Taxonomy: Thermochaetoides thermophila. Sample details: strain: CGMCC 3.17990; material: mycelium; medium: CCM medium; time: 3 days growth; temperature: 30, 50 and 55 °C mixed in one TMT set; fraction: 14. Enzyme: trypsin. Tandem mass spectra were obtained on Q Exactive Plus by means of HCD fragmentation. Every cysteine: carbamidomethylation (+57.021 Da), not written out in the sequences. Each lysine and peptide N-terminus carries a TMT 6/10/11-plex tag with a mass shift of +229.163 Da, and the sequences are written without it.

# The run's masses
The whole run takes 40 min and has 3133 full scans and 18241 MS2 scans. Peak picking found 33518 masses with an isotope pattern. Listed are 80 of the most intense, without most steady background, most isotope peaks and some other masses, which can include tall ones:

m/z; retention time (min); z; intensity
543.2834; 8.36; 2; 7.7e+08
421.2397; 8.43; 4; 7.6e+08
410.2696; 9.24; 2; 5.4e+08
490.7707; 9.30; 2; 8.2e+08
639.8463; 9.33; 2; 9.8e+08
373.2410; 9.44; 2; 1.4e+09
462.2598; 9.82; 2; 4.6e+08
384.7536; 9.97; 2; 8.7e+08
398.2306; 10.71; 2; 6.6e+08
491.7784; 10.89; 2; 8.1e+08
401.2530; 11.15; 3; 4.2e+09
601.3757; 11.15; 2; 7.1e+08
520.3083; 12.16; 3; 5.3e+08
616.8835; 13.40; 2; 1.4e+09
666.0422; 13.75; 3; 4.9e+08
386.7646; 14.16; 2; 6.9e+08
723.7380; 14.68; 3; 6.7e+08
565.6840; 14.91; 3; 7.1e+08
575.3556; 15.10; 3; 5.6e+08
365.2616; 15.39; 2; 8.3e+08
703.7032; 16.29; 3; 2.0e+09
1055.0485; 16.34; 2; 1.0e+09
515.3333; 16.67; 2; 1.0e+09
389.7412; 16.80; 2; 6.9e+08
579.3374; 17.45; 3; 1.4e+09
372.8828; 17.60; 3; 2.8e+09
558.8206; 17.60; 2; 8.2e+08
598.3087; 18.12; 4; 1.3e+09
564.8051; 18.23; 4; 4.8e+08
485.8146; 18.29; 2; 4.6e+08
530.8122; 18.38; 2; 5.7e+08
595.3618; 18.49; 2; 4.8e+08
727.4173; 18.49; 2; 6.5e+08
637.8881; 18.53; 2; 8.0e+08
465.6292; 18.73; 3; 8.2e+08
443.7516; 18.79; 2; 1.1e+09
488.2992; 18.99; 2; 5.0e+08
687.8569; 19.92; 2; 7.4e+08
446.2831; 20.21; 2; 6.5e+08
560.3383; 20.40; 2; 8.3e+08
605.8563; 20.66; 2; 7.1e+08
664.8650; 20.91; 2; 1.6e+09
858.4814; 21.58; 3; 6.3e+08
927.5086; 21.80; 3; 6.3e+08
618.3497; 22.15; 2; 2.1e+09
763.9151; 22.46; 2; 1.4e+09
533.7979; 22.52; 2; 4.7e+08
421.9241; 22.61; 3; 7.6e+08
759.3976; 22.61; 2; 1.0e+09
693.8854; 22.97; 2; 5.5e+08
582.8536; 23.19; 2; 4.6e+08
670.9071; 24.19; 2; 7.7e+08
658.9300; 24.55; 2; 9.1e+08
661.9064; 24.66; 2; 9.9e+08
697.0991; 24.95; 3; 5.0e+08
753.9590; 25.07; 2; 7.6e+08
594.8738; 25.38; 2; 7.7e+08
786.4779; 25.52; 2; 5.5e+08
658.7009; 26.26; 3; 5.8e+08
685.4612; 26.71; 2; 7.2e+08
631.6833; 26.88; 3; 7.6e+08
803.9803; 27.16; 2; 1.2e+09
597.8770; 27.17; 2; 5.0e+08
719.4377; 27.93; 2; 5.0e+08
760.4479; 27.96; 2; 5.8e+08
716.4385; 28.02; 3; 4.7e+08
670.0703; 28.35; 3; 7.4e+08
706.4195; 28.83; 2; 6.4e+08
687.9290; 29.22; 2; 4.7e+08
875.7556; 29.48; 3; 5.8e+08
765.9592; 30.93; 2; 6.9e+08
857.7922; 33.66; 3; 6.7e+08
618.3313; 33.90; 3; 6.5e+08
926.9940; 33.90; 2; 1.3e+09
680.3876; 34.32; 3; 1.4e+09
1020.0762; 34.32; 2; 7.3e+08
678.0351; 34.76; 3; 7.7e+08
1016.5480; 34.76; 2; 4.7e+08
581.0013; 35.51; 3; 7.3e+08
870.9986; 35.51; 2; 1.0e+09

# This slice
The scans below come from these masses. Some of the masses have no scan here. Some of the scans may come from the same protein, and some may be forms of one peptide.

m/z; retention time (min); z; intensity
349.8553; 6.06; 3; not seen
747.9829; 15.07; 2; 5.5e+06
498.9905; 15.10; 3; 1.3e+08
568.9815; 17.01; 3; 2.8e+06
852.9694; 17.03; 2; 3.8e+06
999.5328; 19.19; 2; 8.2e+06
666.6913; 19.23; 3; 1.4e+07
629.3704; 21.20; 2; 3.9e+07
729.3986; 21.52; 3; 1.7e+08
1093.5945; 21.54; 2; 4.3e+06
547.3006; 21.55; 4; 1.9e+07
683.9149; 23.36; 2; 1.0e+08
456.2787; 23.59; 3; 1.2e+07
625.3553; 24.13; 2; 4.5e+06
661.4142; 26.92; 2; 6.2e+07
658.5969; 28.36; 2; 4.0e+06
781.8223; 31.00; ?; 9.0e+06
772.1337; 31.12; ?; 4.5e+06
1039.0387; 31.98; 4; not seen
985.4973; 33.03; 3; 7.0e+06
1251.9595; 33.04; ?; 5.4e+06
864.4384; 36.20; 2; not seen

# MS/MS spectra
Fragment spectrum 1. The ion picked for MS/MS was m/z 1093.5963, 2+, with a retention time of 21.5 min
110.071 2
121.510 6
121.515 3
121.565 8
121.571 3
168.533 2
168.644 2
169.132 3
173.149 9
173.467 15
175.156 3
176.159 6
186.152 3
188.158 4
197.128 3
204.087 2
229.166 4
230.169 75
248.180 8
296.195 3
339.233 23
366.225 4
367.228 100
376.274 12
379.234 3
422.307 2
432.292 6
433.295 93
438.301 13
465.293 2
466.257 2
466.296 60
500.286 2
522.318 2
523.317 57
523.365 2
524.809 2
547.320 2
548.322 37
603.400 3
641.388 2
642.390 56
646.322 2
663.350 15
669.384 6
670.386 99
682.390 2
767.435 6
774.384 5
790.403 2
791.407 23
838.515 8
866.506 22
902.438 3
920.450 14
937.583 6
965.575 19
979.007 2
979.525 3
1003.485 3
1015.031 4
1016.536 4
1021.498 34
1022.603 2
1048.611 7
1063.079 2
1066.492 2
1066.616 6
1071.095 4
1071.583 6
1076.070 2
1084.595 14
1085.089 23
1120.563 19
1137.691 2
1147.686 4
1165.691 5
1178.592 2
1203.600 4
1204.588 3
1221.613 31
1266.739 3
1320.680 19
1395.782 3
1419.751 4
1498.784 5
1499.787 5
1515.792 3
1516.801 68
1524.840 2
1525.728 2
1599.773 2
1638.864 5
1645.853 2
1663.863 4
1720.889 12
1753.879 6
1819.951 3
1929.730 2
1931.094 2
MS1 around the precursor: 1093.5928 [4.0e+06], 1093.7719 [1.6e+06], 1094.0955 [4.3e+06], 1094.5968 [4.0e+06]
Peptide: HVGFPVVTVTEQDDGK, probability 99%
From: Aminopeptidase (CTHT_0067310, G0SGR7, Chaetomium thermophilum)
Fragment ions: 376.274 -> y(1) | 433.295 -> y(2) | 548.322 -> y(3) | 663.350 -> y(4) | 791.407 -> y(5) | 920.450 -> y(6) | 1021.498 -> y(7) | 1120.563 -> y(8) | 1221.613 -> y(9) | 1320.680 -> y(10) | 1419.751 -> y(11) | 1516.801 -> y(12) | 1663.863 -> y(13) | 1720.889 -> y(14) | 1819.951 -> y(15) | 367.228 -> b(1) | 466.296 -> b(2) | 523.317 -> b(3) | 670.386 -> b(4) | 767.435 -> b(5) | 866.506 -> b(6) | 965.575 -> b(7) | 1066.616 -> b(8) | 1165.691 -> b(9) | 1266.739 -> b(10) | 1395.782 -> b(11) | 1638.864 -> b(13) | 1753.879 -> b(14) | 646.322 -> y(4)-NH3 | 774.384 -> y(5)-NH3 | 902.438 -> y(6)-H2O | 1003.485 -> y(7)-H2O | 1203.600 -> y(9)-H2O | 1204.588 -> y(9)-NH3 | 1498.784 -> y(12)-H2O | 1499.787 -> y(12)-NH3 | 1645.853 -> y(13)-H2O | 1048.611 -> b(8)-H2O | 524.809 -> b(8)-H2O^2 | 1147.686 -> b(9)-H2O | 339.233 -> a(1) | 438.301 -> a(2) | 642.390 -> a(4) | 838.515 -> a(6) | 937.583 -> a(7) | 1137.691 -> a(9) | 1084.595 -> precursor-H2O^2 | 1085.089 -> precursor-NH3^2 | 169.132 -> int PV-CO | 197.128 -> int PV | 296.195 -> int PVV | 110.071 -> H immonium | 230.169 -> intact tag

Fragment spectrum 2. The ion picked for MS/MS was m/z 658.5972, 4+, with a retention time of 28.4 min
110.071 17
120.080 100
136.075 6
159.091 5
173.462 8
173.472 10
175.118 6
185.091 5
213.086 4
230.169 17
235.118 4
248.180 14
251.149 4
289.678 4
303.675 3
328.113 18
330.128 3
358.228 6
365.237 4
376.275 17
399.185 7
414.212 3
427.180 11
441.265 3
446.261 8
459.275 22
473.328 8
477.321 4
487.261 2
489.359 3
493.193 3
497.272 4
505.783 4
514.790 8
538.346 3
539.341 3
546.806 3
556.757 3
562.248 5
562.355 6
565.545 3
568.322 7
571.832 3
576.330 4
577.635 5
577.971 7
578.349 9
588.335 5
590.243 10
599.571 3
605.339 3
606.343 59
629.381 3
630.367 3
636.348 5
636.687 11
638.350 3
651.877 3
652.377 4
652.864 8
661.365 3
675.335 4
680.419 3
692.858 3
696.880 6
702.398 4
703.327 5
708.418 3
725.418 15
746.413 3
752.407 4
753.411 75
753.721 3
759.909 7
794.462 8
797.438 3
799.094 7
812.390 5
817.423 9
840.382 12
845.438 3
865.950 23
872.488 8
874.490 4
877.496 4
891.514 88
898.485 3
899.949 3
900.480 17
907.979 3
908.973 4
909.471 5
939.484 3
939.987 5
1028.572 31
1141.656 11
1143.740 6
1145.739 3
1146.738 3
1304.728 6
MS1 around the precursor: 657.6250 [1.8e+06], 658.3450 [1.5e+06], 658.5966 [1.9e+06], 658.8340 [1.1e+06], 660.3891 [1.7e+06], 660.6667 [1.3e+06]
Peptide: QTFFFPDDVYLHPNAAHLIR as its M+1 isotope, probability 99%
From: non-specific serine/threonine protein kinase (CTHT_0061830, G0SFF2, Chaetomium thermophilum)
Fragment ions: 175.118 -> y(1) | 538.346 -> y(4) | 680.419 -> y(6) | 794.462 -> y(7) | 891.514 -> y(8) | 446.261 -> y(8)^2 | 1028.572 -> y(9) | 514.790 -> y(9)^2 | 1141.656 -> y(10) | 1304.728 -> y(11) | 652.864 -> y(11)^2 | 702.398 -> y(12)^2 | 759.909 -> y(13)^2 | 817.423 -> y(14)^2 | 865.950 -> y(15)^2 | 577.635 -> y(15)^3 | 939.484 -> y(16)^2 | 358.228 -> b(1) | 459.275 -> b(2) | 606.343 -> b(3) | 753.411 -> b(4) | 900.480 -> b(5) | 874.490 -> y(8)-NH3 | 441.265 -> b(2)-H2O | 588.335 -> b(3)-H2O | 578.349 -> a(3) | 725.418 -> a(4) | 872.488 -> a(5) | 185.091 -> int PD-CO | 213.086 -> int PD | 235.118 -> int HP | 251.149 -> int LH | 328.113 -> int PDD | 330.128 -> int DDV | 414.212 -> int YLH | 427.180 -> int PDDV | 493.193 -> int DDVY | 590.243 -> int PDDVY | 703.327 -> int PDDVYL | 110.071 -> H immonium | 120.080 -> F immonium | 136.075 -> Y immonium | 230.169 -> intact tag | 577.971 -> y(15)^3 M+1 | 939.987 -> y(16)^2 M+1

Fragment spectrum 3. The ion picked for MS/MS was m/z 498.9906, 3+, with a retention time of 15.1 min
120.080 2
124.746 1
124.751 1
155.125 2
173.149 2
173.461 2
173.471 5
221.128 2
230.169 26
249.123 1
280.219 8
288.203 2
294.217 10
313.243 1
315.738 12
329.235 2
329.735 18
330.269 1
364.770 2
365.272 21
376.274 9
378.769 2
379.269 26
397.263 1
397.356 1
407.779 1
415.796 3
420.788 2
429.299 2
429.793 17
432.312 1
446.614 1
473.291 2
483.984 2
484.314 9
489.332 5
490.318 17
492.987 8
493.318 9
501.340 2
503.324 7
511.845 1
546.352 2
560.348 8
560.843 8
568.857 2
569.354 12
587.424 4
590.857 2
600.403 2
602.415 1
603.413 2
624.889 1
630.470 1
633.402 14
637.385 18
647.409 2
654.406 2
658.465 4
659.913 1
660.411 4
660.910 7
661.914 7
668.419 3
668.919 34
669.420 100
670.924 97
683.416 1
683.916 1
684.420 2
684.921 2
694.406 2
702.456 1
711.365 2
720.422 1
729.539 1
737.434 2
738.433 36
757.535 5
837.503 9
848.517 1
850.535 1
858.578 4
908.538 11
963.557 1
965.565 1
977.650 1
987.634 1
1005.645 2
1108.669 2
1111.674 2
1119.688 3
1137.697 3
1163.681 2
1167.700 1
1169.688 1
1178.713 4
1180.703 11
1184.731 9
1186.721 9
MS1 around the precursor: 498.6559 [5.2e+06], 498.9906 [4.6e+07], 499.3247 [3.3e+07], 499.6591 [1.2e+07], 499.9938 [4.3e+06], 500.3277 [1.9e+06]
Peptide: KAVTFNK, probability 99%
From: Aminopeptidase (CTHT_0067310, G0SGR7, Chaetomium thermophilum)
Fragment ions: 376.274 -> y(1) | 490.318 -> y(2) | 637.385 -> y(3) | 738.433 -> y(4) | 837.503 -> y(5) | 908.538 -> y(6) | 587.424 -> b(1) | 294.217 -> b(1)^2 | 658.465 -> b(2) | 329.735 -> b(2)^2 | 757.535 -> b(3) | 379.269 -> b(3)^2 | 858.578 -> b(4) | 429.793 -> b(4)^2 | 1005.645 -> b(5) | 503.324 -> b(5)^2 | 1119.688 -> b(6) | 560.348 -> b(6)^2 | 473.291 -> y(2)-NH3 | 720.422 -> y(4)-H2O | 420.788 -> b(4)-H2O^2 | 987.634 -> b(5)-H2O | 630.470 -> a(2) | 729.539 -> a(3) | 977.650 -> a(5) | 492.987 -> precursor-H2O^3 | 493.318 -> precursor-NH3^3 | 120.080 -> F immonium | 230.169 -> intact tag

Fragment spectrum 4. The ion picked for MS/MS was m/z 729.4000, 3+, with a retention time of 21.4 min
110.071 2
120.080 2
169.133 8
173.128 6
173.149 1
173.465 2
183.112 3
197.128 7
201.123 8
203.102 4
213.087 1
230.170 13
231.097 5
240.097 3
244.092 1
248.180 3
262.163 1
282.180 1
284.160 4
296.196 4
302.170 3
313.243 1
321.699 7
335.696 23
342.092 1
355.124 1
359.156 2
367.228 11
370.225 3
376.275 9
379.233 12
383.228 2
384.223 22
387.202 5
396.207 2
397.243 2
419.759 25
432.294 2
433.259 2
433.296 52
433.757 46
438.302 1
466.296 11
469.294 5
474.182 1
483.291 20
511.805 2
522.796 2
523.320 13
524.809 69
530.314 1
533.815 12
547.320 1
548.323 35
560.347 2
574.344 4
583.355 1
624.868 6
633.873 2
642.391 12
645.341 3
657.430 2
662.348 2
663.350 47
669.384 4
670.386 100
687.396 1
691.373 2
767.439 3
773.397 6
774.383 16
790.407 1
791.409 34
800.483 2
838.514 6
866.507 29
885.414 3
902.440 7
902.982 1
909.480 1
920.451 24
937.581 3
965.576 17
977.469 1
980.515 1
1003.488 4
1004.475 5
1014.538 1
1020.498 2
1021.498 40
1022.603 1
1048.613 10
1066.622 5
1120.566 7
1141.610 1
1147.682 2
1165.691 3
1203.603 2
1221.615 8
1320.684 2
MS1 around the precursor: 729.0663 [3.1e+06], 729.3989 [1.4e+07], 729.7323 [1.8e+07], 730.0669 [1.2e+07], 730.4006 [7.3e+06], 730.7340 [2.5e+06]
The same neutral mass as scan 1, at another charge and at about the same time. Recurring here: scan 1's y(3), y(4), y(5), y(6), y(7), y(8), y(9) and y(10).
Peptide: HVGFPVVTVTEQDDGK, probability 99%
From: Aminopeptidase (CTHT_0067310, G0SGR7, Chaetomium thermophilum)
Fragment ions: 376.275 -> y(1) | 433.296 -> y(2) | 548.323 -> y(3) | 663.350 -> y(4) | 791.409 -> y(5) | 396.207 -> y(5)^2 | 920.451 -> y(6) | 1021.498 -> y(7) | 1120.566 -> y(8) | 1221.615 -> y(9) | 1320.684 -> y(10) | 367.228 -> b(1) | 466.296 -> b(2) | 523.320 -> b(3) | 262.163 -> b(3)^2 | 670.386 -> b(4) | 335.696 -> b(4)^2 | 767.439 -> b(5) | 384.223 -> b(5)^2 | 866.507 -> b(6) | 433.757 -> b(6)^2 | 965.576 -> b(7) | 483.291 -> b(7)^2 | 1066.622 -> b(8) | 533.815 -> b(8)^2 | 1165.691 -> b(9) | 583.355 -> b(9)^2 | 633.873 -> b(10)^2 | 530.314 -> y(3)-H2O | 645.341 -> y(4)-H2O | 773.397 -> y(5)-H2O | 774.383 -> y(5)-NH3 | 387.202 -> y(5)-H2O^2 | 902.440 -> y(6)-H2O | 1003.488 -> y(7)-H2O | 1004.475 -> y(7)-NH3 | 1203.603 -> y(9)-H2O | 1048.613 -> b(8)-H2O | 524.809 -> b(8)-H2O^2 | 1147.682 -> b(9)-H2O | 574.344 -> b(9)-H2O^2 | 624.868 -> b(10)-H2O^2 | 438.302 -> a(2) | 642.391 -> a(4) | 838.514 -> a(6) | 937.581 -> a(7) | 169.133 -> int PV-CO | 173.128 -> int VT-CO | 183.112 -> int VT-H2O | 197.128 -> int PV | 201.123 -> int VT | 203.102 -> int TE-CO | 213.087 -> int TE-H2O | 231.097 -> int TE | 244.092 -> int QD | 284.160 -> int TVT-H2O | 296.196 -> int PVV | 302.170 -> int TVT | 359.156 -> int TEQ | 397.243 -> int PVVT | 474.182 -> int TEQD | 110.071 -> H immonium | 120.080 -> F immonium | 230.170 -> intact tag

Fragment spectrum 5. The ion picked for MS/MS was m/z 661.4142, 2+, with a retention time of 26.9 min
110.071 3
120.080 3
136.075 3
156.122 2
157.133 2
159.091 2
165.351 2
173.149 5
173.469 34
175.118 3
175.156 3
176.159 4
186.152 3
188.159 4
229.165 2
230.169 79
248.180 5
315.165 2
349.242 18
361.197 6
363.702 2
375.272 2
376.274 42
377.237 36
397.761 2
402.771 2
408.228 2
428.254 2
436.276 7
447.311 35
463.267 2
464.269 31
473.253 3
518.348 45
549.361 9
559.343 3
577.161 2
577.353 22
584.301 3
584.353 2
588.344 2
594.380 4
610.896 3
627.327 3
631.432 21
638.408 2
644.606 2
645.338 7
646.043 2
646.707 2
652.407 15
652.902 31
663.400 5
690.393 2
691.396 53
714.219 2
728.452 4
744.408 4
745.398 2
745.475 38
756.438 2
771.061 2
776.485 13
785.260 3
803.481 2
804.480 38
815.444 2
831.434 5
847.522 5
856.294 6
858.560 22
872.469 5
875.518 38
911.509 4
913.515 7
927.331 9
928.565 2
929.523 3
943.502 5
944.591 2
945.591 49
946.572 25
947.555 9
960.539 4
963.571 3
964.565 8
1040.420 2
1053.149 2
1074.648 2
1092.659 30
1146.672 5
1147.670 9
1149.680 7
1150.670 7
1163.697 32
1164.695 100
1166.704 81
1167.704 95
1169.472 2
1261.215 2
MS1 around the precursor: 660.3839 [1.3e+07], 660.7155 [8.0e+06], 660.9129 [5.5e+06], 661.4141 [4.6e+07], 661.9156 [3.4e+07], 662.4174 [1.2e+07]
Peptide: FSLNLAAK, probability 99%
From: Aminopeptidase (CTHT_0067310, G0SGR7, Chaetomium thermophilum)
Fragment ions: 376.274 -> y(1) | 447.311 -> y(2) | 518.348 -> y(3) | 631.432 -> y(4) | 745.475 -> y(5) | 858.560 -> y(6) | 945.591 -> y(7) | 377.237 -> b(1) | 464.269 -> b(2) | 577.353 -> b(3) | 691.396 -> b(4) | 804.480 -> b(5) | 875.518 -> b(6) | 728.452 -> y(5)-NH3 | 928.565 -> y(7)-NH3 | 559.343 -> b(3)-H2O | 929.523 -> b(7)-NH3 | 349.242 -> a(1) | 436.276 -> a(2) | 549.361 -> a(3) | 663.400 -> a(4) | 776.485 -> a(5) | 847.522 -> a(6) | 652.407 -> precursor-H2O^2 | 652.902 -> precursor-NH3^2 | 315.165 -> int SLN | 120.080 -> F immonium | 230.169 -> intact tag

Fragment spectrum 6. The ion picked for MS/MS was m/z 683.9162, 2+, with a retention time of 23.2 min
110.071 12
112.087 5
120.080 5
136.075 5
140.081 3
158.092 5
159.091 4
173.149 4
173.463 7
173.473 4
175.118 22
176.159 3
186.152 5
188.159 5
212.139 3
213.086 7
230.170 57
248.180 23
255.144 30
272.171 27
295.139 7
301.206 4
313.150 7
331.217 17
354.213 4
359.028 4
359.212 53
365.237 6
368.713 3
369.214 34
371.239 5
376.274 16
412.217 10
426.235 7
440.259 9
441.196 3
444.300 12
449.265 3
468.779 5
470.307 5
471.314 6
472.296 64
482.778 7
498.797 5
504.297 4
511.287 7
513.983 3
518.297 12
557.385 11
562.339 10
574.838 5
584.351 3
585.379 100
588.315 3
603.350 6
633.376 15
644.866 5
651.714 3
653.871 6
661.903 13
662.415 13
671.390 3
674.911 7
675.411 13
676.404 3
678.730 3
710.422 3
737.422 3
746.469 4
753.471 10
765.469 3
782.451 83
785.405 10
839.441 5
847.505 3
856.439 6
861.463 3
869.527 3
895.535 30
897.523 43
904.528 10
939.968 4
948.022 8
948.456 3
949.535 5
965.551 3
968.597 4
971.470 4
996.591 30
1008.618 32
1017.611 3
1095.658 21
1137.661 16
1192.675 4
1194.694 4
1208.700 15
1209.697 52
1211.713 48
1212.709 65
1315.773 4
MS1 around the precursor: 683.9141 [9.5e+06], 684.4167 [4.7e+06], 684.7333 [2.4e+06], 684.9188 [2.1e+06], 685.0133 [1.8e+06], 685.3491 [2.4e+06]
Peptide: ELLPTNVVPR, probability 99%
From: Aminopeptidase (CTHT_0067310, G0SGR7, Chaetomium thermophilum)
Fragment ions: 175.118 -> y(1) | 272.171 -> y(2) | 371.239 -> y(3) | 470.307 -> y(4) | 584.351 -> y(5) | 782.451 -> y(7) | 895.535 -> y(8) | 1008.618 -> y(9) | 359.212 -> b(1) | 472.296 -> b(2) | 585.379 -> b(3) | 897.523 -> b(6) | 996.591 -> b(7) | 1095.658 -> b(8) | 158.092 -> y(1)-NH3 | 255.144 -> y(2)-NH3 | 354.213 -> y(3)-NH3 | 765.469 -> b(5)-H2O | 331.217 -> a(1) | 444.300 -> a(2) | 557.385 -> a(3) | 869.527 -> a(6) | 968.597 -> a(7) | 674.911 -> precursor-H2O^2 | 295.139 -> int PTN-H2O | 313.150 -> int PTN | 412.217 -> int PTNV | 426.235 -> int LPTN | 511.287 -> int PTNVV | 112.087 -> R-NH3 immonium | 230.170 -> intact tag

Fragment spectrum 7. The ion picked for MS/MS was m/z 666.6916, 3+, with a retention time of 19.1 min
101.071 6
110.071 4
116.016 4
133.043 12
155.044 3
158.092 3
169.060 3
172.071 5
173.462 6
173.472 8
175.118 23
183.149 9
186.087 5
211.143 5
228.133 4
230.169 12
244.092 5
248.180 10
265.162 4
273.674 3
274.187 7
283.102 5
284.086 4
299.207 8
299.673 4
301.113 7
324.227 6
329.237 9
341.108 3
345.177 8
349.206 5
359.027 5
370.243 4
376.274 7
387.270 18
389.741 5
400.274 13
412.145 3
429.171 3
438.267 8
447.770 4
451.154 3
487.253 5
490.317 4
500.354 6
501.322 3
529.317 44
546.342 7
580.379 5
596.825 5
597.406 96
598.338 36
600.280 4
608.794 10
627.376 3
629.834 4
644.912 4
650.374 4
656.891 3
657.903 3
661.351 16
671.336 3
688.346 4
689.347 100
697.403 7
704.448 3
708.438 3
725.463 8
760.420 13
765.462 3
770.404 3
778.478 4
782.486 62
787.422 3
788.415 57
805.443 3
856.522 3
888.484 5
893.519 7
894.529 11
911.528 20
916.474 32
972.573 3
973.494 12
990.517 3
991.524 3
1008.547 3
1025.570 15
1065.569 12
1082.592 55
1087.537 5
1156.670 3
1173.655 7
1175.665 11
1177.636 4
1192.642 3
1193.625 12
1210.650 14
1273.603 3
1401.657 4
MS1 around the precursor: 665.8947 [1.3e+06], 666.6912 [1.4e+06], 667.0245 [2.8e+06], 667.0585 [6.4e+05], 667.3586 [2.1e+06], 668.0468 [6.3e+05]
Peptide: VAECVQGNEGQPILVR, probability 99%
From: Probable 26S proteasome regulatory subunit p27 (CTHT_0053980, G0SBL2, Chaetomium thermophilum)
Fragment ions: 175.118 -> y(1) | 274.187 -> y(2) | 387.270 -> y(3) | 500.354 -> y(4) | 597.406 -> y(5) | 299.207 -> y(5)^2 | 725.463 -> y(6) | 782.486 -> y(7) | 911.528 -> y(8) | 1025.570 -> y(9) | 1082.592 -> y(10) | 1210.650 -> y(11) | 329.237 -> b(1) | 400.274 -> b(2) | 529.317 -> b(3) | 689.347 -> b(4) | 788.415 -> b(5) | 916.474 -> b(6) | 973.494 -> b(7) | 1087.537 -> b(8) | 1273.603 -> b(10) | 1401.657 -> b(11) | 158.092 -> y(1)-NH3 | 370.243 -> y(3)-NH3 | 580.379 -> y(5)-NH3 | 708.438 -> y(6)-NH3 | 765.462 -> y(7)-NH3 | 893.519 -> y(8)-H2O | 1008.547 -> y(9)-NH3 | 1065.569 -> y(10)-NH3 | 1192.642 -> y(11)-H2O | 1193.625 -> y(11)-NH3 | 596.825 -> y(11)-H2O^2 | 671.336 -> b(4)-H2O | 770.404 -> b(5)-H2O | 501.322 -> a(3) | 661.351 -> a(4) | 760.420 -> a(5) | 888.484 -> a(6) | 172.071 -> int GN | 183.149 -> int PI-CO | 186.087 -> int QG | 211.143 -> int PI | 228.133 -> int VQ | 244.092 -> int NE | 283.102 -> int GNE-H2O | 301.113 -> int GNE | 324.227 -> int PIL | 429.171 -> int QGNE | 101.071 -> Q immonium | 133.043 -> C(cam) immonium | 230.169 -> intact tag

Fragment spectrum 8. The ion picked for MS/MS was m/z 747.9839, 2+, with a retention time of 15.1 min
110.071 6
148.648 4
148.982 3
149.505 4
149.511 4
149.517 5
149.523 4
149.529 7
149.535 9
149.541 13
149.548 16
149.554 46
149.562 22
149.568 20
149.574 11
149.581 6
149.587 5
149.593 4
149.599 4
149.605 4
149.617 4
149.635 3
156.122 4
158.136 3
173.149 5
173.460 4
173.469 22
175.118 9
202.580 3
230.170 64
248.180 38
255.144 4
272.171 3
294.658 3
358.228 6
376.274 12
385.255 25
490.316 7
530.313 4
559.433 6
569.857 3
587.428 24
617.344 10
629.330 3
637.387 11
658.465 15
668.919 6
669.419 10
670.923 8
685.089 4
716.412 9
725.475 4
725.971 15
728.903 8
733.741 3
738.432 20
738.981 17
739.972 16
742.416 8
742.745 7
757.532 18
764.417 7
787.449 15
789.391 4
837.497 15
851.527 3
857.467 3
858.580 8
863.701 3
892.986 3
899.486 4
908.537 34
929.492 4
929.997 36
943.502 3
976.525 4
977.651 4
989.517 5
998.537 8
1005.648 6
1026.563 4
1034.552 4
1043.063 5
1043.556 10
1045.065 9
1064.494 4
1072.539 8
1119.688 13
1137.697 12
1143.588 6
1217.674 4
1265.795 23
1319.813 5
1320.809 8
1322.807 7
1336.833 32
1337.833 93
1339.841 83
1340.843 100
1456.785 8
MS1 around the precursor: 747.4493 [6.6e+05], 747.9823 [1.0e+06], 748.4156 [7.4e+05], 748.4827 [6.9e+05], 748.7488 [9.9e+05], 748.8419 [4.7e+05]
The same neutral mass as scan 3, at another charge and at about the same time. Shared peaks include that scan's b(5), b(6), y(1), y(2), y(3), y(4), y(5) and y(6).
Peptide: KAVTFNK, probability 99%
From: Aminopeptidase (CTHT_0067310, G0SGR7, Chaetomium thermophilum)
Fragment ions: 376.274 -> y(1) | 490.316 -> y(2) | 637.387 -> y(3) | 738.432 -> y(4) | 837.497 -> y(5) | 908.537 -> y(6) | 587.428 -> b(1) | 658.465 -> b(2) | 757.532 -> b(3) | 858.580 -> b(4) | 1005.648 -> b(5) | 1119.688 -> b(6) | 559.433 -> a(1) | 977.651 -> a(5) | 738.981 -> precursor-H2O^2 | 230.170 -> intact tag

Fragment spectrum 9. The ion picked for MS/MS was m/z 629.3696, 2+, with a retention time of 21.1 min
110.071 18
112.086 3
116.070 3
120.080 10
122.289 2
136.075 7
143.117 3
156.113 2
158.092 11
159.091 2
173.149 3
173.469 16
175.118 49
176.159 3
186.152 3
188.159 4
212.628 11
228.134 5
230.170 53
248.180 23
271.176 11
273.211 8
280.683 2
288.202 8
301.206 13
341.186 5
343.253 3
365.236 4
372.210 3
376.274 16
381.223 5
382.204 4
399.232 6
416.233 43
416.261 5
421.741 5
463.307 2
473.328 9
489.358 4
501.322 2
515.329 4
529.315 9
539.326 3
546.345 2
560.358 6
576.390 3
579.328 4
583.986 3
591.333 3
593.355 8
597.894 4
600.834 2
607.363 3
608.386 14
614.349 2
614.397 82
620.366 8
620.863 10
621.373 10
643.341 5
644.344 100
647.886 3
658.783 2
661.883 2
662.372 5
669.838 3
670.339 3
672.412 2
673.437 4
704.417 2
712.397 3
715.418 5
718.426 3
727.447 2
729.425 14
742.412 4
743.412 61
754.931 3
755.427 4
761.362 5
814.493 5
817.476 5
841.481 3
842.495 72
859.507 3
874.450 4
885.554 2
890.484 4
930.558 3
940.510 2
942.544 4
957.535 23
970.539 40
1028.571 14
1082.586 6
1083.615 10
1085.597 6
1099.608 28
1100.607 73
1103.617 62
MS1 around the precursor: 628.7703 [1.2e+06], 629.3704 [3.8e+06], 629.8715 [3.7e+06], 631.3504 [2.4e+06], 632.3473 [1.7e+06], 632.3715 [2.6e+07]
Peptide: ADIDVVQIR, probability 99%
From: Probable 26S proteasome regulatory subunit p27 (CTHT_0053980, G0SBL2, Chaetomium thermophilum)
Fragment ions: 175.118 -> y(1) | 288.202 -> y(2) | 416.261 -> y(3) | 515.329 -> y(4) | 614.397 -> y(5) | 729.425 -> y(6) | 957.535 -> y(8) | 301.206 -> b(1) | 416.233 -> b(2) | 529.315 -> b(3) | 644.344 -> b(4) | 743.412 -> b(5) | 970.539 -> b(7) | 1083.615 -> b(8) | 158.092 -> y(1)-NH3 | 271.176 -> y(2)-NH3 | 399.232 -> y(3)-NH3 | 712.397 -> y(6)-NH3 | 940.510 -> y(8)-NH3 | 273.211 -> a(1) | 501.322 -> a(3) | 715.418 -> a(5) | 942.544 -> a(7) | 620.366 -> precursor-H2O^2 | 620.863 -> precursor-NH3^2 | 228.134 -> int VQ | 112.086 -> R-NH3 immonium | 230.170 -> intact tag

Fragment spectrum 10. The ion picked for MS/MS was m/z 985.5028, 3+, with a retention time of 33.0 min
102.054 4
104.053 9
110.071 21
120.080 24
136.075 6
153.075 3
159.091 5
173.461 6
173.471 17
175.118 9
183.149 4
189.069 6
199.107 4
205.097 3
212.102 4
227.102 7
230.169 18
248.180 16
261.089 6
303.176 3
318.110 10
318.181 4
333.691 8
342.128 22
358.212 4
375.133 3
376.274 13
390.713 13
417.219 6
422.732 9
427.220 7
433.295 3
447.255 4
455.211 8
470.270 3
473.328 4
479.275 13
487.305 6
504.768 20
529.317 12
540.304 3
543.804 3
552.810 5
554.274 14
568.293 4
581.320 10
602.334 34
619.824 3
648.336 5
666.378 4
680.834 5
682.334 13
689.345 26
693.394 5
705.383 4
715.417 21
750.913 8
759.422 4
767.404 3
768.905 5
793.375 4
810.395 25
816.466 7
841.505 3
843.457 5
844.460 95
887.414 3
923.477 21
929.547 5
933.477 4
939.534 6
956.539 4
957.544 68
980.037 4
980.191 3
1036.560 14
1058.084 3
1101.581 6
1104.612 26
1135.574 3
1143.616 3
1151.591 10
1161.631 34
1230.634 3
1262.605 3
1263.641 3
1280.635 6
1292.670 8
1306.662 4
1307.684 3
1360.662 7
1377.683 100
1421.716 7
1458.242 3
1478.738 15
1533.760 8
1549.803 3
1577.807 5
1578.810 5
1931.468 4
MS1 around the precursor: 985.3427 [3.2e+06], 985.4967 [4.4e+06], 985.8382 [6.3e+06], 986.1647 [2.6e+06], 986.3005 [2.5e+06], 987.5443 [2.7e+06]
Peptide: SGLDIEIFGMEGVPEDILQQHNQR, probability 99%
From: Zinc finger domain-containing protein (CTHT_0018200, G0S2R6, Chaetomium thermophilum)
Fragment ions: 175.118 -> y(1) | 303.176 -> y(2) | 417.219 -> y(3) | 554.274 -> y(4) | 682.334 -> y(5) | 810.395 -> y(6) | 923.477 -> y(7) | 1036.560 -> y(8) | 1151.591 -> y(9) | 1280.635 -> y(10) | 1377.683 -> y(11) | 689.345 -> y(11)^2 | 1533.760 -> y(13) | 487.305 -> b(3) | 602.334 -> b(4) | 715.417 -> b(5) | 844.460 -> b(6) | 957.544 -> b(7) | 1104.612 -> b(8) | 1161.631 -> b(9) | 1292.670 -> b(10) | 1421.716 -> b(11) | 1478.738 -> b(12) | 1577.807 -> b(13) | 793.375 -> y(6)-NH3 | 1360.662 -> y(11)-NH3 | 680.834 -> y(11)-NH3^2 | 939.534 -> b(7)-H2O | 1143.616 -> b(9)-H2O | 816.466 -> a(6) | 929.547 -> a(7) | 1549.803 -> a(13) | 189.069 -> int GM | 199.107 -> int PE-CO | 205.097 -> int FG | 227.102 -> int PE | 261.089 -> int ME | 318.110 -> int GME | 318.181 -> int IFG | 342.128 -> int PED | 375.133 -> int GMEG | 455.211 -> int PEDI | 568.293 -> int PEDIL | 102.054 -> E immonium | 104.053 -> M immonium | 110.071 -> H immonium | 120.080 -> F immonium | 230.169 -> intact tag | 1578.810 -> b(13) M+1

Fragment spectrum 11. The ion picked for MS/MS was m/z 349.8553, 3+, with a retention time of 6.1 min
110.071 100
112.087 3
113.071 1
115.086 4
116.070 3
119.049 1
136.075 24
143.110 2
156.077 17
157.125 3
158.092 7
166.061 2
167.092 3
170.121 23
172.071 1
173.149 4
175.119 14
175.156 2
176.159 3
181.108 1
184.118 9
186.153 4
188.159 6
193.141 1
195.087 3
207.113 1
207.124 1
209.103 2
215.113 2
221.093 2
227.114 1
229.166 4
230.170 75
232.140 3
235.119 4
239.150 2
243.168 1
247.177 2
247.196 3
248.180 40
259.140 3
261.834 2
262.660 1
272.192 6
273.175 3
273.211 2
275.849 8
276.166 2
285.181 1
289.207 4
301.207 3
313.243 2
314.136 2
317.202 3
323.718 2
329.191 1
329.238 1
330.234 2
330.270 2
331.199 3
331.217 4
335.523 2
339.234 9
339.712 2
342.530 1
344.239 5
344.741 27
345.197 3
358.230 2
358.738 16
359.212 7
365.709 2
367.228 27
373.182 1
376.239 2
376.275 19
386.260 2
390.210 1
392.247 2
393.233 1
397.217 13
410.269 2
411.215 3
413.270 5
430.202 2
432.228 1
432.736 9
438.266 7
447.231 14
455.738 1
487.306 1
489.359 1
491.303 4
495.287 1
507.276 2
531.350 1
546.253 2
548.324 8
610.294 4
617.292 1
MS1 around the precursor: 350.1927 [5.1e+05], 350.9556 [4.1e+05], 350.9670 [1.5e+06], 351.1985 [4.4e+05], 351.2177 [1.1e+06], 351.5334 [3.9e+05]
Peptide: HAYGNTR, probability 98%
From: Aminopeptidase (CTHT_0067310, G0SGR7, Chaetomium thermophilum)
Fragment ions: 175.119 -> y(1) | 276.166 -> y(2) | 390.210 -> y(3) | 447.231 -> y(4) | 610.294 -> y(5) | 367.228 -> b(1) | 184.118 -> b(1)^2 | 438.266 -> b(2) | 158.092 -> y(1)-NH3 | 259.140 -> y(2)-NH3 | 373.182 -> y(3)-NH3 | 430.202 -> y(4)-NH3 | 215.113 -> y(4)-H2O^2 | 339.234 -> a(1) | 410.269 -> a(2) | 110.071 -> H immonium | 112.087 -> R-NH3 immonium | 136.075 -> Y immonium | 230.170 -> intact tag

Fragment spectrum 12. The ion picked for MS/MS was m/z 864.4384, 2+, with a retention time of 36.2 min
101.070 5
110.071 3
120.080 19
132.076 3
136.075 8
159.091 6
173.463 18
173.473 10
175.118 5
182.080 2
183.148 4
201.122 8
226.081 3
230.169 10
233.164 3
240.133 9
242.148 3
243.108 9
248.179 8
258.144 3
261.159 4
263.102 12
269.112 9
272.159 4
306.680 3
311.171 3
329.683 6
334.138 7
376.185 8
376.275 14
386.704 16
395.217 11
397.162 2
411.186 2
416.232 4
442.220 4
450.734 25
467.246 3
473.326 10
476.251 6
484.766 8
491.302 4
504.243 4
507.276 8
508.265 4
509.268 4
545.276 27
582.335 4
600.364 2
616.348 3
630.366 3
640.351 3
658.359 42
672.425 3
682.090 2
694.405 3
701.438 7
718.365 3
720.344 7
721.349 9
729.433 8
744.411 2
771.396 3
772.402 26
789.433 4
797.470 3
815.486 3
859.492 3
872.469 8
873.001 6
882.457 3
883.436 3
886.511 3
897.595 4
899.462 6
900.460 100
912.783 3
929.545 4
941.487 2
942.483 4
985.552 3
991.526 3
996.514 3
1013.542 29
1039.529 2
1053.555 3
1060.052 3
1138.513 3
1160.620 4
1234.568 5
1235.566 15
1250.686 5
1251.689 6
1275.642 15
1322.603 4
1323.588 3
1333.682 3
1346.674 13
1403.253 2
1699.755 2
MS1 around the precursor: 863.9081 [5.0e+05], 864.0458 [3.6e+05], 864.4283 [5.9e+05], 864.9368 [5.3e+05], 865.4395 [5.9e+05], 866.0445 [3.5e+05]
Peptide: ADEINQIFDAISY, probability 99%
From: Aminopeptidase (CTHT_0067310, G0SGR7, Chaetomium thermophilum)
Fragment ions: 182.080 -> y(1) | 269.112 -> y(2) | 416.232 -> b(2) | 545.276 -> b(3) | 658.359 -> b(4) | 772.402 -> b(5) | 900.460 -> b(6) | 1013.542 -> b(7) | 1160.620 -> b(8) | 1275.642 -> b(9) | 1346.674 -> b(10) | 640.351 -> b(4)-H2O | 882.457 -> b(6)-H2O | 883.436 -> b(6)-NH3 | 996.514 -> b(7)-NH3 | 630.366 -> a(4) | 744.411 -> a(5) | 872.469 -> a(6) | 985.552 -> a(7) | 201.122 -> int IS | 233.164 -> int IF-CO | 242.148 -> int QI | 243.108 -> int NQ | 261.159 -> int IF | 263.102 -> int FD | 272.159 -> int AIS | 334.138 -> int FDA | 376.185 -> int IFD | 504.243 -> int QIFD | 101.070 -> Q immonium | 120.080 -> F immonium | 136.075 -> Y immonium | 230.169 -> intact tag

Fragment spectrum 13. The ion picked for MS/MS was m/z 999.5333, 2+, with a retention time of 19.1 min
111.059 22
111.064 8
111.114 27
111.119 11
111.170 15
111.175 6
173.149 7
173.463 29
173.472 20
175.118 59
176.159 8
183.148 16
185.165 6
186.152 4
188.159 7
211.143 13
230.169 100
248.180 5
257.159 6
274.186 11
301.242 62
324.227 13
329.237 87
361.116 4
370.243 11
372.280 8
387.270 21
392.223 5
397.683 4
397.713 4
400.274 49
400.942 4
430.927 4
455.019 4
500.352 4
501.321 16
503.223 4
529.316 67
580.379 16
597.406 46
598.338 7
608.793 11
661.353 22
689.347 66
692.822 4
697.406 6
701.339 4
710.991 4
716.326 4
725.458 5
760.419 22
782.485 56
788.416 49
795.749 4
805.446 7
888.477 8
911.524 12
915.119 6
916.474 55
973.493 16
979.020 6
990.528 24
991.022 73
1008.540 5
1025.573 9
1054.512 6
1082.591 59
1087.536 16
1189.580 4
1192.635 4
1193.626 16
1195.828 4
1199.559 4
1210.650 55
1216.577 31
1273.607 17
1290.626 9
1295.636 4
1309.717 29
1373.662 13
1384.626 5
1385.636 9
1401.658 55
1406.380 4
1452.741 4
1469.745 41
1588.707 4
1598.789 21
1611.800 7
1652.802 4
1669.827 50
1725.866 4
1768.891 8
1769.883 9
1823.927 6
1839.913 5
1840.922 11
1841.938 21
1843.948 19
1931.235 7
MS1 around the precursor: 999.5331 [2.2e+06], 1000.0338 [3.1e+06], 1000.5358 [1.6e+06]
The same neutral mass as scan 7, in a different charge state and at about the same time. Shared peaks include scan 7's y(4), y(5), y(6), y(7), y(8), y(9), y(10) and y(11).
Peptide: VAECVQGNEGQPILVR, probability 99%
From: Probable 26S proteasome regulatory subunit p27 (CTHT_0053980, G0SBL2, Chaetomium thermophilum)
Fragment ions: 175.118 -> y(1) | 274.186 -> y(2) | 387.270 -> y(3) | 500.352 -> y(4) | 597.406 -> y(5) | 725.458 -> y(6) | 782.485 -> y(7) | 911.524 -> y(8) | 1025.573 -> y(9) | 1082.591 -> y(10) | 1210.650 -> y(11) | 1309.717 -> y(12) | 1469.745 -> y(13) | 1598.789 -> y(14) | 1669.827 -> y(15) | 329.237 -> b(1) | 400.274 -> b(2) | 529.316 -> b(3) | 689.347 -> b(4) | 788.416 -> b(5) | 916.474 -> b(6) | 973.493 -> b(7) | 1087.536 -> b(8) | 1216.577 -> b(9) | 1273.607 -> b(10) | 1401.658 -> b(11) | 1611.800 -> b(13) | 257.159 -> y(2)-NH3 | 370.243 -> y(3)-NH3 | 580.379 -> y(5)-NH3 | 1008.540 -> y(9)-NH3 | 1192.635 -> y(11)-H2O | 1193.626 -> y(11)-NH3 | 1652.802 -> y(15)-NH3 | 1199.559 -> b(9)-NH3 | 1384.626 -> b(11)-NH3 | 301.242 -> a(1) | 372.280 -> a(2) | 501.321 -> a(3) | 661.353 -> a(4) | 760.419 -> a(5) | 888.477 -> a(6) | 1373.662 -> a(11) | 990.528 -> precursor-H2O^2 | 991.022 -> precursor-NH3^2 | 183.148 -> int PI-CO | 211.143 -> int PI | 324.227 -> int PIL | 361.116 -> int AEC | 230.169 -> intact tag

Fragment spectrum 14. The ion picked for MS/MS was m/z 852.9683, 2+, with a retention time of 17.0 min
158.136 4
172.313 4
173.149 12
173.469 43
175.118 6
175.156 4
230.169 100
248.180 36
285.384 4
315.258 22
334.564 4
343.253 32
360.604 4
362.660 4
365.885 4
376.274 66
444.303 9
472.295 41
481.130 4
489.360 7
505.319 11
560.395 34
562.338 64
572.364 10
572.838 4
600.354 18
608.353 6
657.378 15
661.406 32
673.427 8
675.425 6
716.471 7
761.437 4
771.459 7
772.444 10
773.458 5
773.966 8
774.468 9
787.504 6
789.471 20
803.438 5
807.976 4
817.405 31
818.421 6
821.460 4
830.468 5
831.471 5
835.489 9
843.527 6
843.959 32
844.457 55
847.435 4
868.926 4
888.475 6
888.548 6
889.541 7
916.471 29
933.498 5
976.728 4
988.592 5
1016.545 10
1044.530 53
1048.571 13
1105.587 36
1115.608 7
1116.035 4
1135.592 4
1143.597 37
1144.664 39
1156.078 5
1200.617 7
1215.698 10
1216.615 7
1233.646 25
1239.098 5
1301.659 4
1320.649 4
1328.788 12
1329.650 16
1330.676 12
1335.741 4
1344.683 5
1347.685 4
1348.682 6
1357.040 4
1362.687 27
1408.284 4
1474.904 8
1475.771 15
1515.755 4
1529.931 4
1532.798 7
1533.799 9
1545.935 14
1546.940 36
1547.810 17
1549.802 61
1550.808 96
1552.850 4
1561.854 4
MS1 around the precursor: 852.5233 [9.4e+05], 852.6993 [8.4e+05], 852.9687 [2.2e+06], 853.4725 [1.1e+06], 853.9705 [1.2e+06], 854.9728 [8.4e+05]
Peptide: LEQGCVQVGEK, probability 99%
From: Elongation factor 1 alpha-like protein (CTHT_0044210, G0S917, Chaetomium thermophilum)
Fragment ions: 376.274 -> y(1) | 505.319 -> y(2) | 562.338 -> y(3) | 661.406 -> y(4) | 789.471 -> y(5) | 1048.571 -> y(7) | 1105.587 -> y(8) | 1233.646 -> y(9) | 1362.687 -> y(10) | 343.253 -> b(1) | 472.295 -> b(2) | 600.354 -> b(3) | 657.378 -> b(4) | 817.405 -> b(5) | 916.471 -> b(6) | 1044.530 -> b(7) | 1143.597 -> b(8) | 1200.617 -> b(9) | 1329.650 -> b(10) | 771.459 -> y(5)-H2O | 772.444 -> y(5)-NH3 | 1216.615 -> y(9)-NH3 | 1344.683 -> y(10)-H2O | 315.258 -> a(1) | 444.303 -> a(2) | 572.364 -> a(3) | 888.475 -> a(6) | 1115.608 -> a(8) | 843.959 -> precursor-H2O^2 | 844.457 -> precursor-NH3^2 | 230.169 -> intact tag
Probable co-eluting peptide: EKAEIDAIK, 2+, precursor 852.53. Ions: 489.360 -> y(2) | 560.395 -> y(3) | 675.425 -> y(4) | 716.471 -> b(2) | 787.504 -> b(3) | 1144.664 -> b(6) | 1215.698 -> b(7) | 1328.788 -> b(8)

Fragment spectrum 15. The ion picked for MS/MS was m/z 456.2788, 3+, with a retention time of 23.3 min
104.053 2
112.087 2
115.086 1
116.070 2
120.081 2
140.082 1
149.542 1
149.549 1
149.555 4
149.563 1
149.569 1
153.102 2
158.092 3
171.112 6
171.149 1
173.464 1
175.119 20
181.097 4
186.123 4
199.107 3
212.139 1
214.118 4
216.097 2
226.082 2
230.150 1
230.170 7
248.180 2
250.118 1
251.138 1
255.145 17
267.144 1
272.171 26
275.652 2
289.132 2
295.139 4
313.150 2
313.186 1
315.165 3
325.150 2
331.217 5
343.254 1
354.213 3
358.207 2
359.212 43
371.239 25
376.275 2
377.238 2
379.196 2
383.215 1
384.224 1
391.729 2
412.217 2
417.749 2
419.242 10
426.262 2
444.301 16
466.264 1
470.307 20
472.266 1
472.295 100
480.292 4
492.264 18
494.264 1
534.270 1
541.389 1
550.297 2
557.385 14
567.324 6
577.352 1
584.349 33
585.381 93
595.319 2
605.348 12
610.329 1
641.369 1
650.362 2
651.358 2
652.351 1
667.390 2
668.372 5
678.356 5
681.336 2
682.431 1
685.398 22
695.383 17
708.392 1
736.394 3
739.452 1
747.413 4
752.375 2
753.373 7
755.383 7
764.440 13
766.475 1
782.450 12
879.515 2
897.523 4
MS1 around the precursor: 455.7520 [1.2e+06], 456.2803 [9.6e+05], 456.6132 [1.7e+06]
Same neutral mass as scan 6, in a different charge state and at about the same time. Recurring here: that scan's b(3), b(6), y(1), y(2), y(3), y(4), y(5) and y(7).
Peptide: ELLPTNVVPR, probability 99%
From: Aminopeptidase (CTHT_0067310, G0SGR7, Chaetomium thermophilum)
Fragment ions: 175.119 -> y(1) | 272.171 -> y(2) | 371.239 -> y(3) | 186.123 -> y(3)^2 | 470.307 -> y(4) | 584.349 -> y(5) | 685.398 -> y(6) | 782.450 -> y(7) | 391.729 -> y(7)^2 | 359.212 -> b(1) | 472.295 -> b(2) | 585.381 -> b(3) | 682.431 -> b(4) | 897.523 -> b(6) | 158.092 -> y(1)-NH3 | 255.145 -> y(2)-NH3 | 354.213 -> y(3)-NH3 | 567.324 -> y(5)-NH3 | 667.390 -> y(6)-H2O | 668.372 -> y(6)-NH3 | 764.440 -> y(7)-H2O | 383.215 -> y(7)-NH3^2 | 879.515 -> b(6)-H2O | 331.217 -> a(1) | 444.301 -> a(2) | 557.385 -> a(3) | 171.112 -> int PT-CO | 181.097 -> int PT-H2O | 199.107 -> int PT | 214.118 -> int NV | 216.097 -> int TN | 295.139 -> int PTN-H2O | 313.150 -> int PTN | 313.186 -> int NVV | 315.165 -> int TNV | 412.217 -> int PTNV | 112.087 -> R-NH3 immonium | 230.170 -> intact tag

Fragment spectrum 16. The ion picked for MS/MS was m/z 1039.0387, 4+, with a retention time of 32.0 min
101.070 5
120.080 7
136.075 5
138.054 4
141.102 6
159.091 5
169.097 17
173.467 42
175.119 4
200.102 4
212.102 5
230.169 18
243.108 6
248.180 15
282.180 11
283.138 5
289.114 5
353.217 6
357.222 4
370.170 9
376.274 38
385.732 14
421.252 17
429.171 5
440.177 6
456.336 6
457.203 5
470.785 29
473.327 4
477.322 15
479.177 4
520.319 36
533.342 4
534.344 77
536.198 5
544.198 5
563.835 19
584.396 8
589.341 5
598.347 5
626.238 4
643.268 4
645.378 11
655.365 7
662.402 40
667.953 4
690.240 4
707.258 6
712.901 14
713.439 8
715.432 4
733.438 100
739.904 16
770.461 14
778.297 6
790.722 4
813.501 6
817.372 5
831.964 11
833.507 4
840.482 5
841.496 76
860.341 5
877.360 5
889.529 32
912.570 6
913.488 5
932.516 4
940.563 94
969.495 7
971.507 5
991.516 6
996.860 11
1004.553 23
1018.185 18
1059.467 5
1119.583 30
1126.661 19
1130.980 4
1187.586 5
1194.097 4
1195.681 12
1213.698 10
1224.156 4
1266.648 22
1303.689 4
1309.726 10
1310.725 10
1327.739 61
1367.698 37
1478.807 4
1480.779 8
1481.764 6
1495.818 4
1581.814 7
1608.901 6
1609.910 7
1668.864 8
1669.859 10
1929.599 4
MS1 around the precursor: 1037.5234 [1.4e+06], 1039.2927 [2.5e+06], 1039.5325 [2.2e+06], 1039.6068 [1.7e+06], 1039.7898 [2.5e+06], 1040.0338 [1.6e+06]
Peptide: LLQEGAVVSSNPAIAYDADNQVSTLTFDN[Deamidated]GVAQGTK, probability 99%
From: Aminopeptidase (CTHT_0067310, G0SGR7, Chaetomium thermophilum)
Fragment ions: 376.274 -> y(1) | 477.322 -> y(2) | 534.344 -> y(3) | 662.402 -> y(4) | 733.438 -> y(5) | 889.529 -> y(7) | 1004.553 -> y(8) | 1119.583 -> y(9) | 1266.648 -> y(10) | 1367.698 -> y(11) | 1480.779 -> y(12) | 1668.864 -> y(14) | 456.336 -> b(2) | 584.396 -> b(3) | 713.439 -> b(4) | 770.461 -> b(5) | 841.496 -> b(6) | 940.563 -> b(7) | 1126.661 -> b(9) | 1213.698 -> b(10) | 1327.739 -> b(11) | 1495.818 -> b(13) | 1608.901 -> b(14) | 645.378 -> y(4)-NH3 | 715.432 -> y(5)-H2O | 1195.681 -> b(10)-H2O | 1309.726 -> b(11)-H2O | 1478.807 -> b(13)-NH3 | 813.501 -> a(6) | 912.570 -> a(7) | 141.102 -> int PA-CO | 169.097 -> int PA | 200.102 -> int AQ | 212.102 -> int NP | 243.108 -> int NQ | 282.180 -> int PAI | 283.138 -> int NPA | 289.114 -> int SSN | 353.217 -> int PAIA | 370.170 -> int SNPA | 429.171 -> int ADNQ | 457.203 -> int DNQV | 479.177 -> int TFDN[Deamidated] | 101.070 -> Q immonium | 120.080 -> F immonium | 136.075 -> Y immonium | 230.169 -> intact tag | 1310.725 -> b(11)-H2O M+1 | 1609.910 -> b(14) M+1 | 1669.859 -> y(14) M+1

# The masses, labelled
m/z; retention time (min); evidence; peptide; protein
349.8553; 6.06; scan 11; HAYGNTR; Aminopeptidase (G0SGR7)
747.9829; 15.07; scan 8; KAVTFNK; Aminopeptidase (G0SGR7)
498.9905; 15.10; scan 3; KAVTFNK; Aminopeptidase (G0SGR7)
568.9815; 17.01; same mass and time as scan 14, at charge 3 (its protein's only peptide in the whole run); LEQGCVQVGEK; Elongation factor 1 alpha-like protein (G0S917) (rests on one peptide)
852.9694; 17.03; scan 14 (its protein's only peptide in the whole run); LEQGCVQVGEK; Elongation factor 1 alpha-like protein (G0S917) (rests on one peptide)
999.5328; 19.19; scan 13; VAECVQGNEGQPILVR; Probable 26S proteasome regulatory subunit p27 (G0SBL2)
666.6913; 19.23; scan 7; VAECVQGNEGQPILVR; Probable 26S proteasome regulatory subunit p27 (G0SBL2)
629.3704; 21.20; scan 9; ADIDVVQIR; Probable 26S proteasome regulatory subunit p27 (G0SBL2)
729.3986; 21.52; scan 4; HVGFPVVTVTEQDDGK; Aminopeptidase (G0SGR7)
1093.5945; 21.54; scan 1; HVGFPVVTVTEQDDGK; Aminopeptidase (G0SGR7)
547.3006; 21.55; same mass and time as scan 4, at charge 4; HVGFPVVTVTEQDDGK; Aminopeptidase (G0SGR7)
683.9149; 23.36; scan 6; ELLPTNVVPR; Aminopeptidase (G0SGR7)
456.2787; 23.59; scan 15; ELLPTNVVPR; Aminopeptidase (G0SGR7)
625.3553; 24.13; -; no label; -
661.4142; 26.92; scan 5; FSLNLAAK; Aminopeptidase (G0SGR7)
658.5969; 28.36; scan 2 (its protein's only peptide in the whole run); QTFFFPDDVYLHPNAAHLIR as its M+1 isotope; non-specific serine/threonine protein kinase (G0SFF2) (rests on one peptide)
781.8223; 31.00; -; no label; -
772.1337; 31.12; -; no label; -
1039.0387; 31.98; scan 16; LLQEGAVVSSNPAIAYDADNQVSTLTFDN[Deamidated]GVAQGTK; Aminopeptidase (G0SGR7)
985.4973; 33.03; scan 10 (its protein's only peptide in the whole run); SGLDIEIFGMEGVPEDILQQHNQR; Zinc finger domain-containing protein (G0S2R6) (rests on one peptide)
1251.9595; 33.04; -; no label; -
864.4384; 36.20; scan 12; ADEINQIFDAISY; Aminopeptidase (G0SGR7)

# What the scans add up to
- Scans 1, 3, 4, 5, 6, 8, 11, 12, 15 and 16: 7 peptides of Aminopeptidase (CTHT_0067310, G0SGR7, Chaetomium thermophilum). These scans cover residues 20-29, 75-110, 203-209, 252-259, 398-410, 440-446 and 472-487 of its 885 residues.
- Scans 7, 9 and 13: 2 peptides of Probable 26S proteasome regulatory subunit p27 (CTHT_0053980, G0SBL2, Chaetomium thermophilum). These scans cover residues 71-79 and 189-204 of its 240 residues.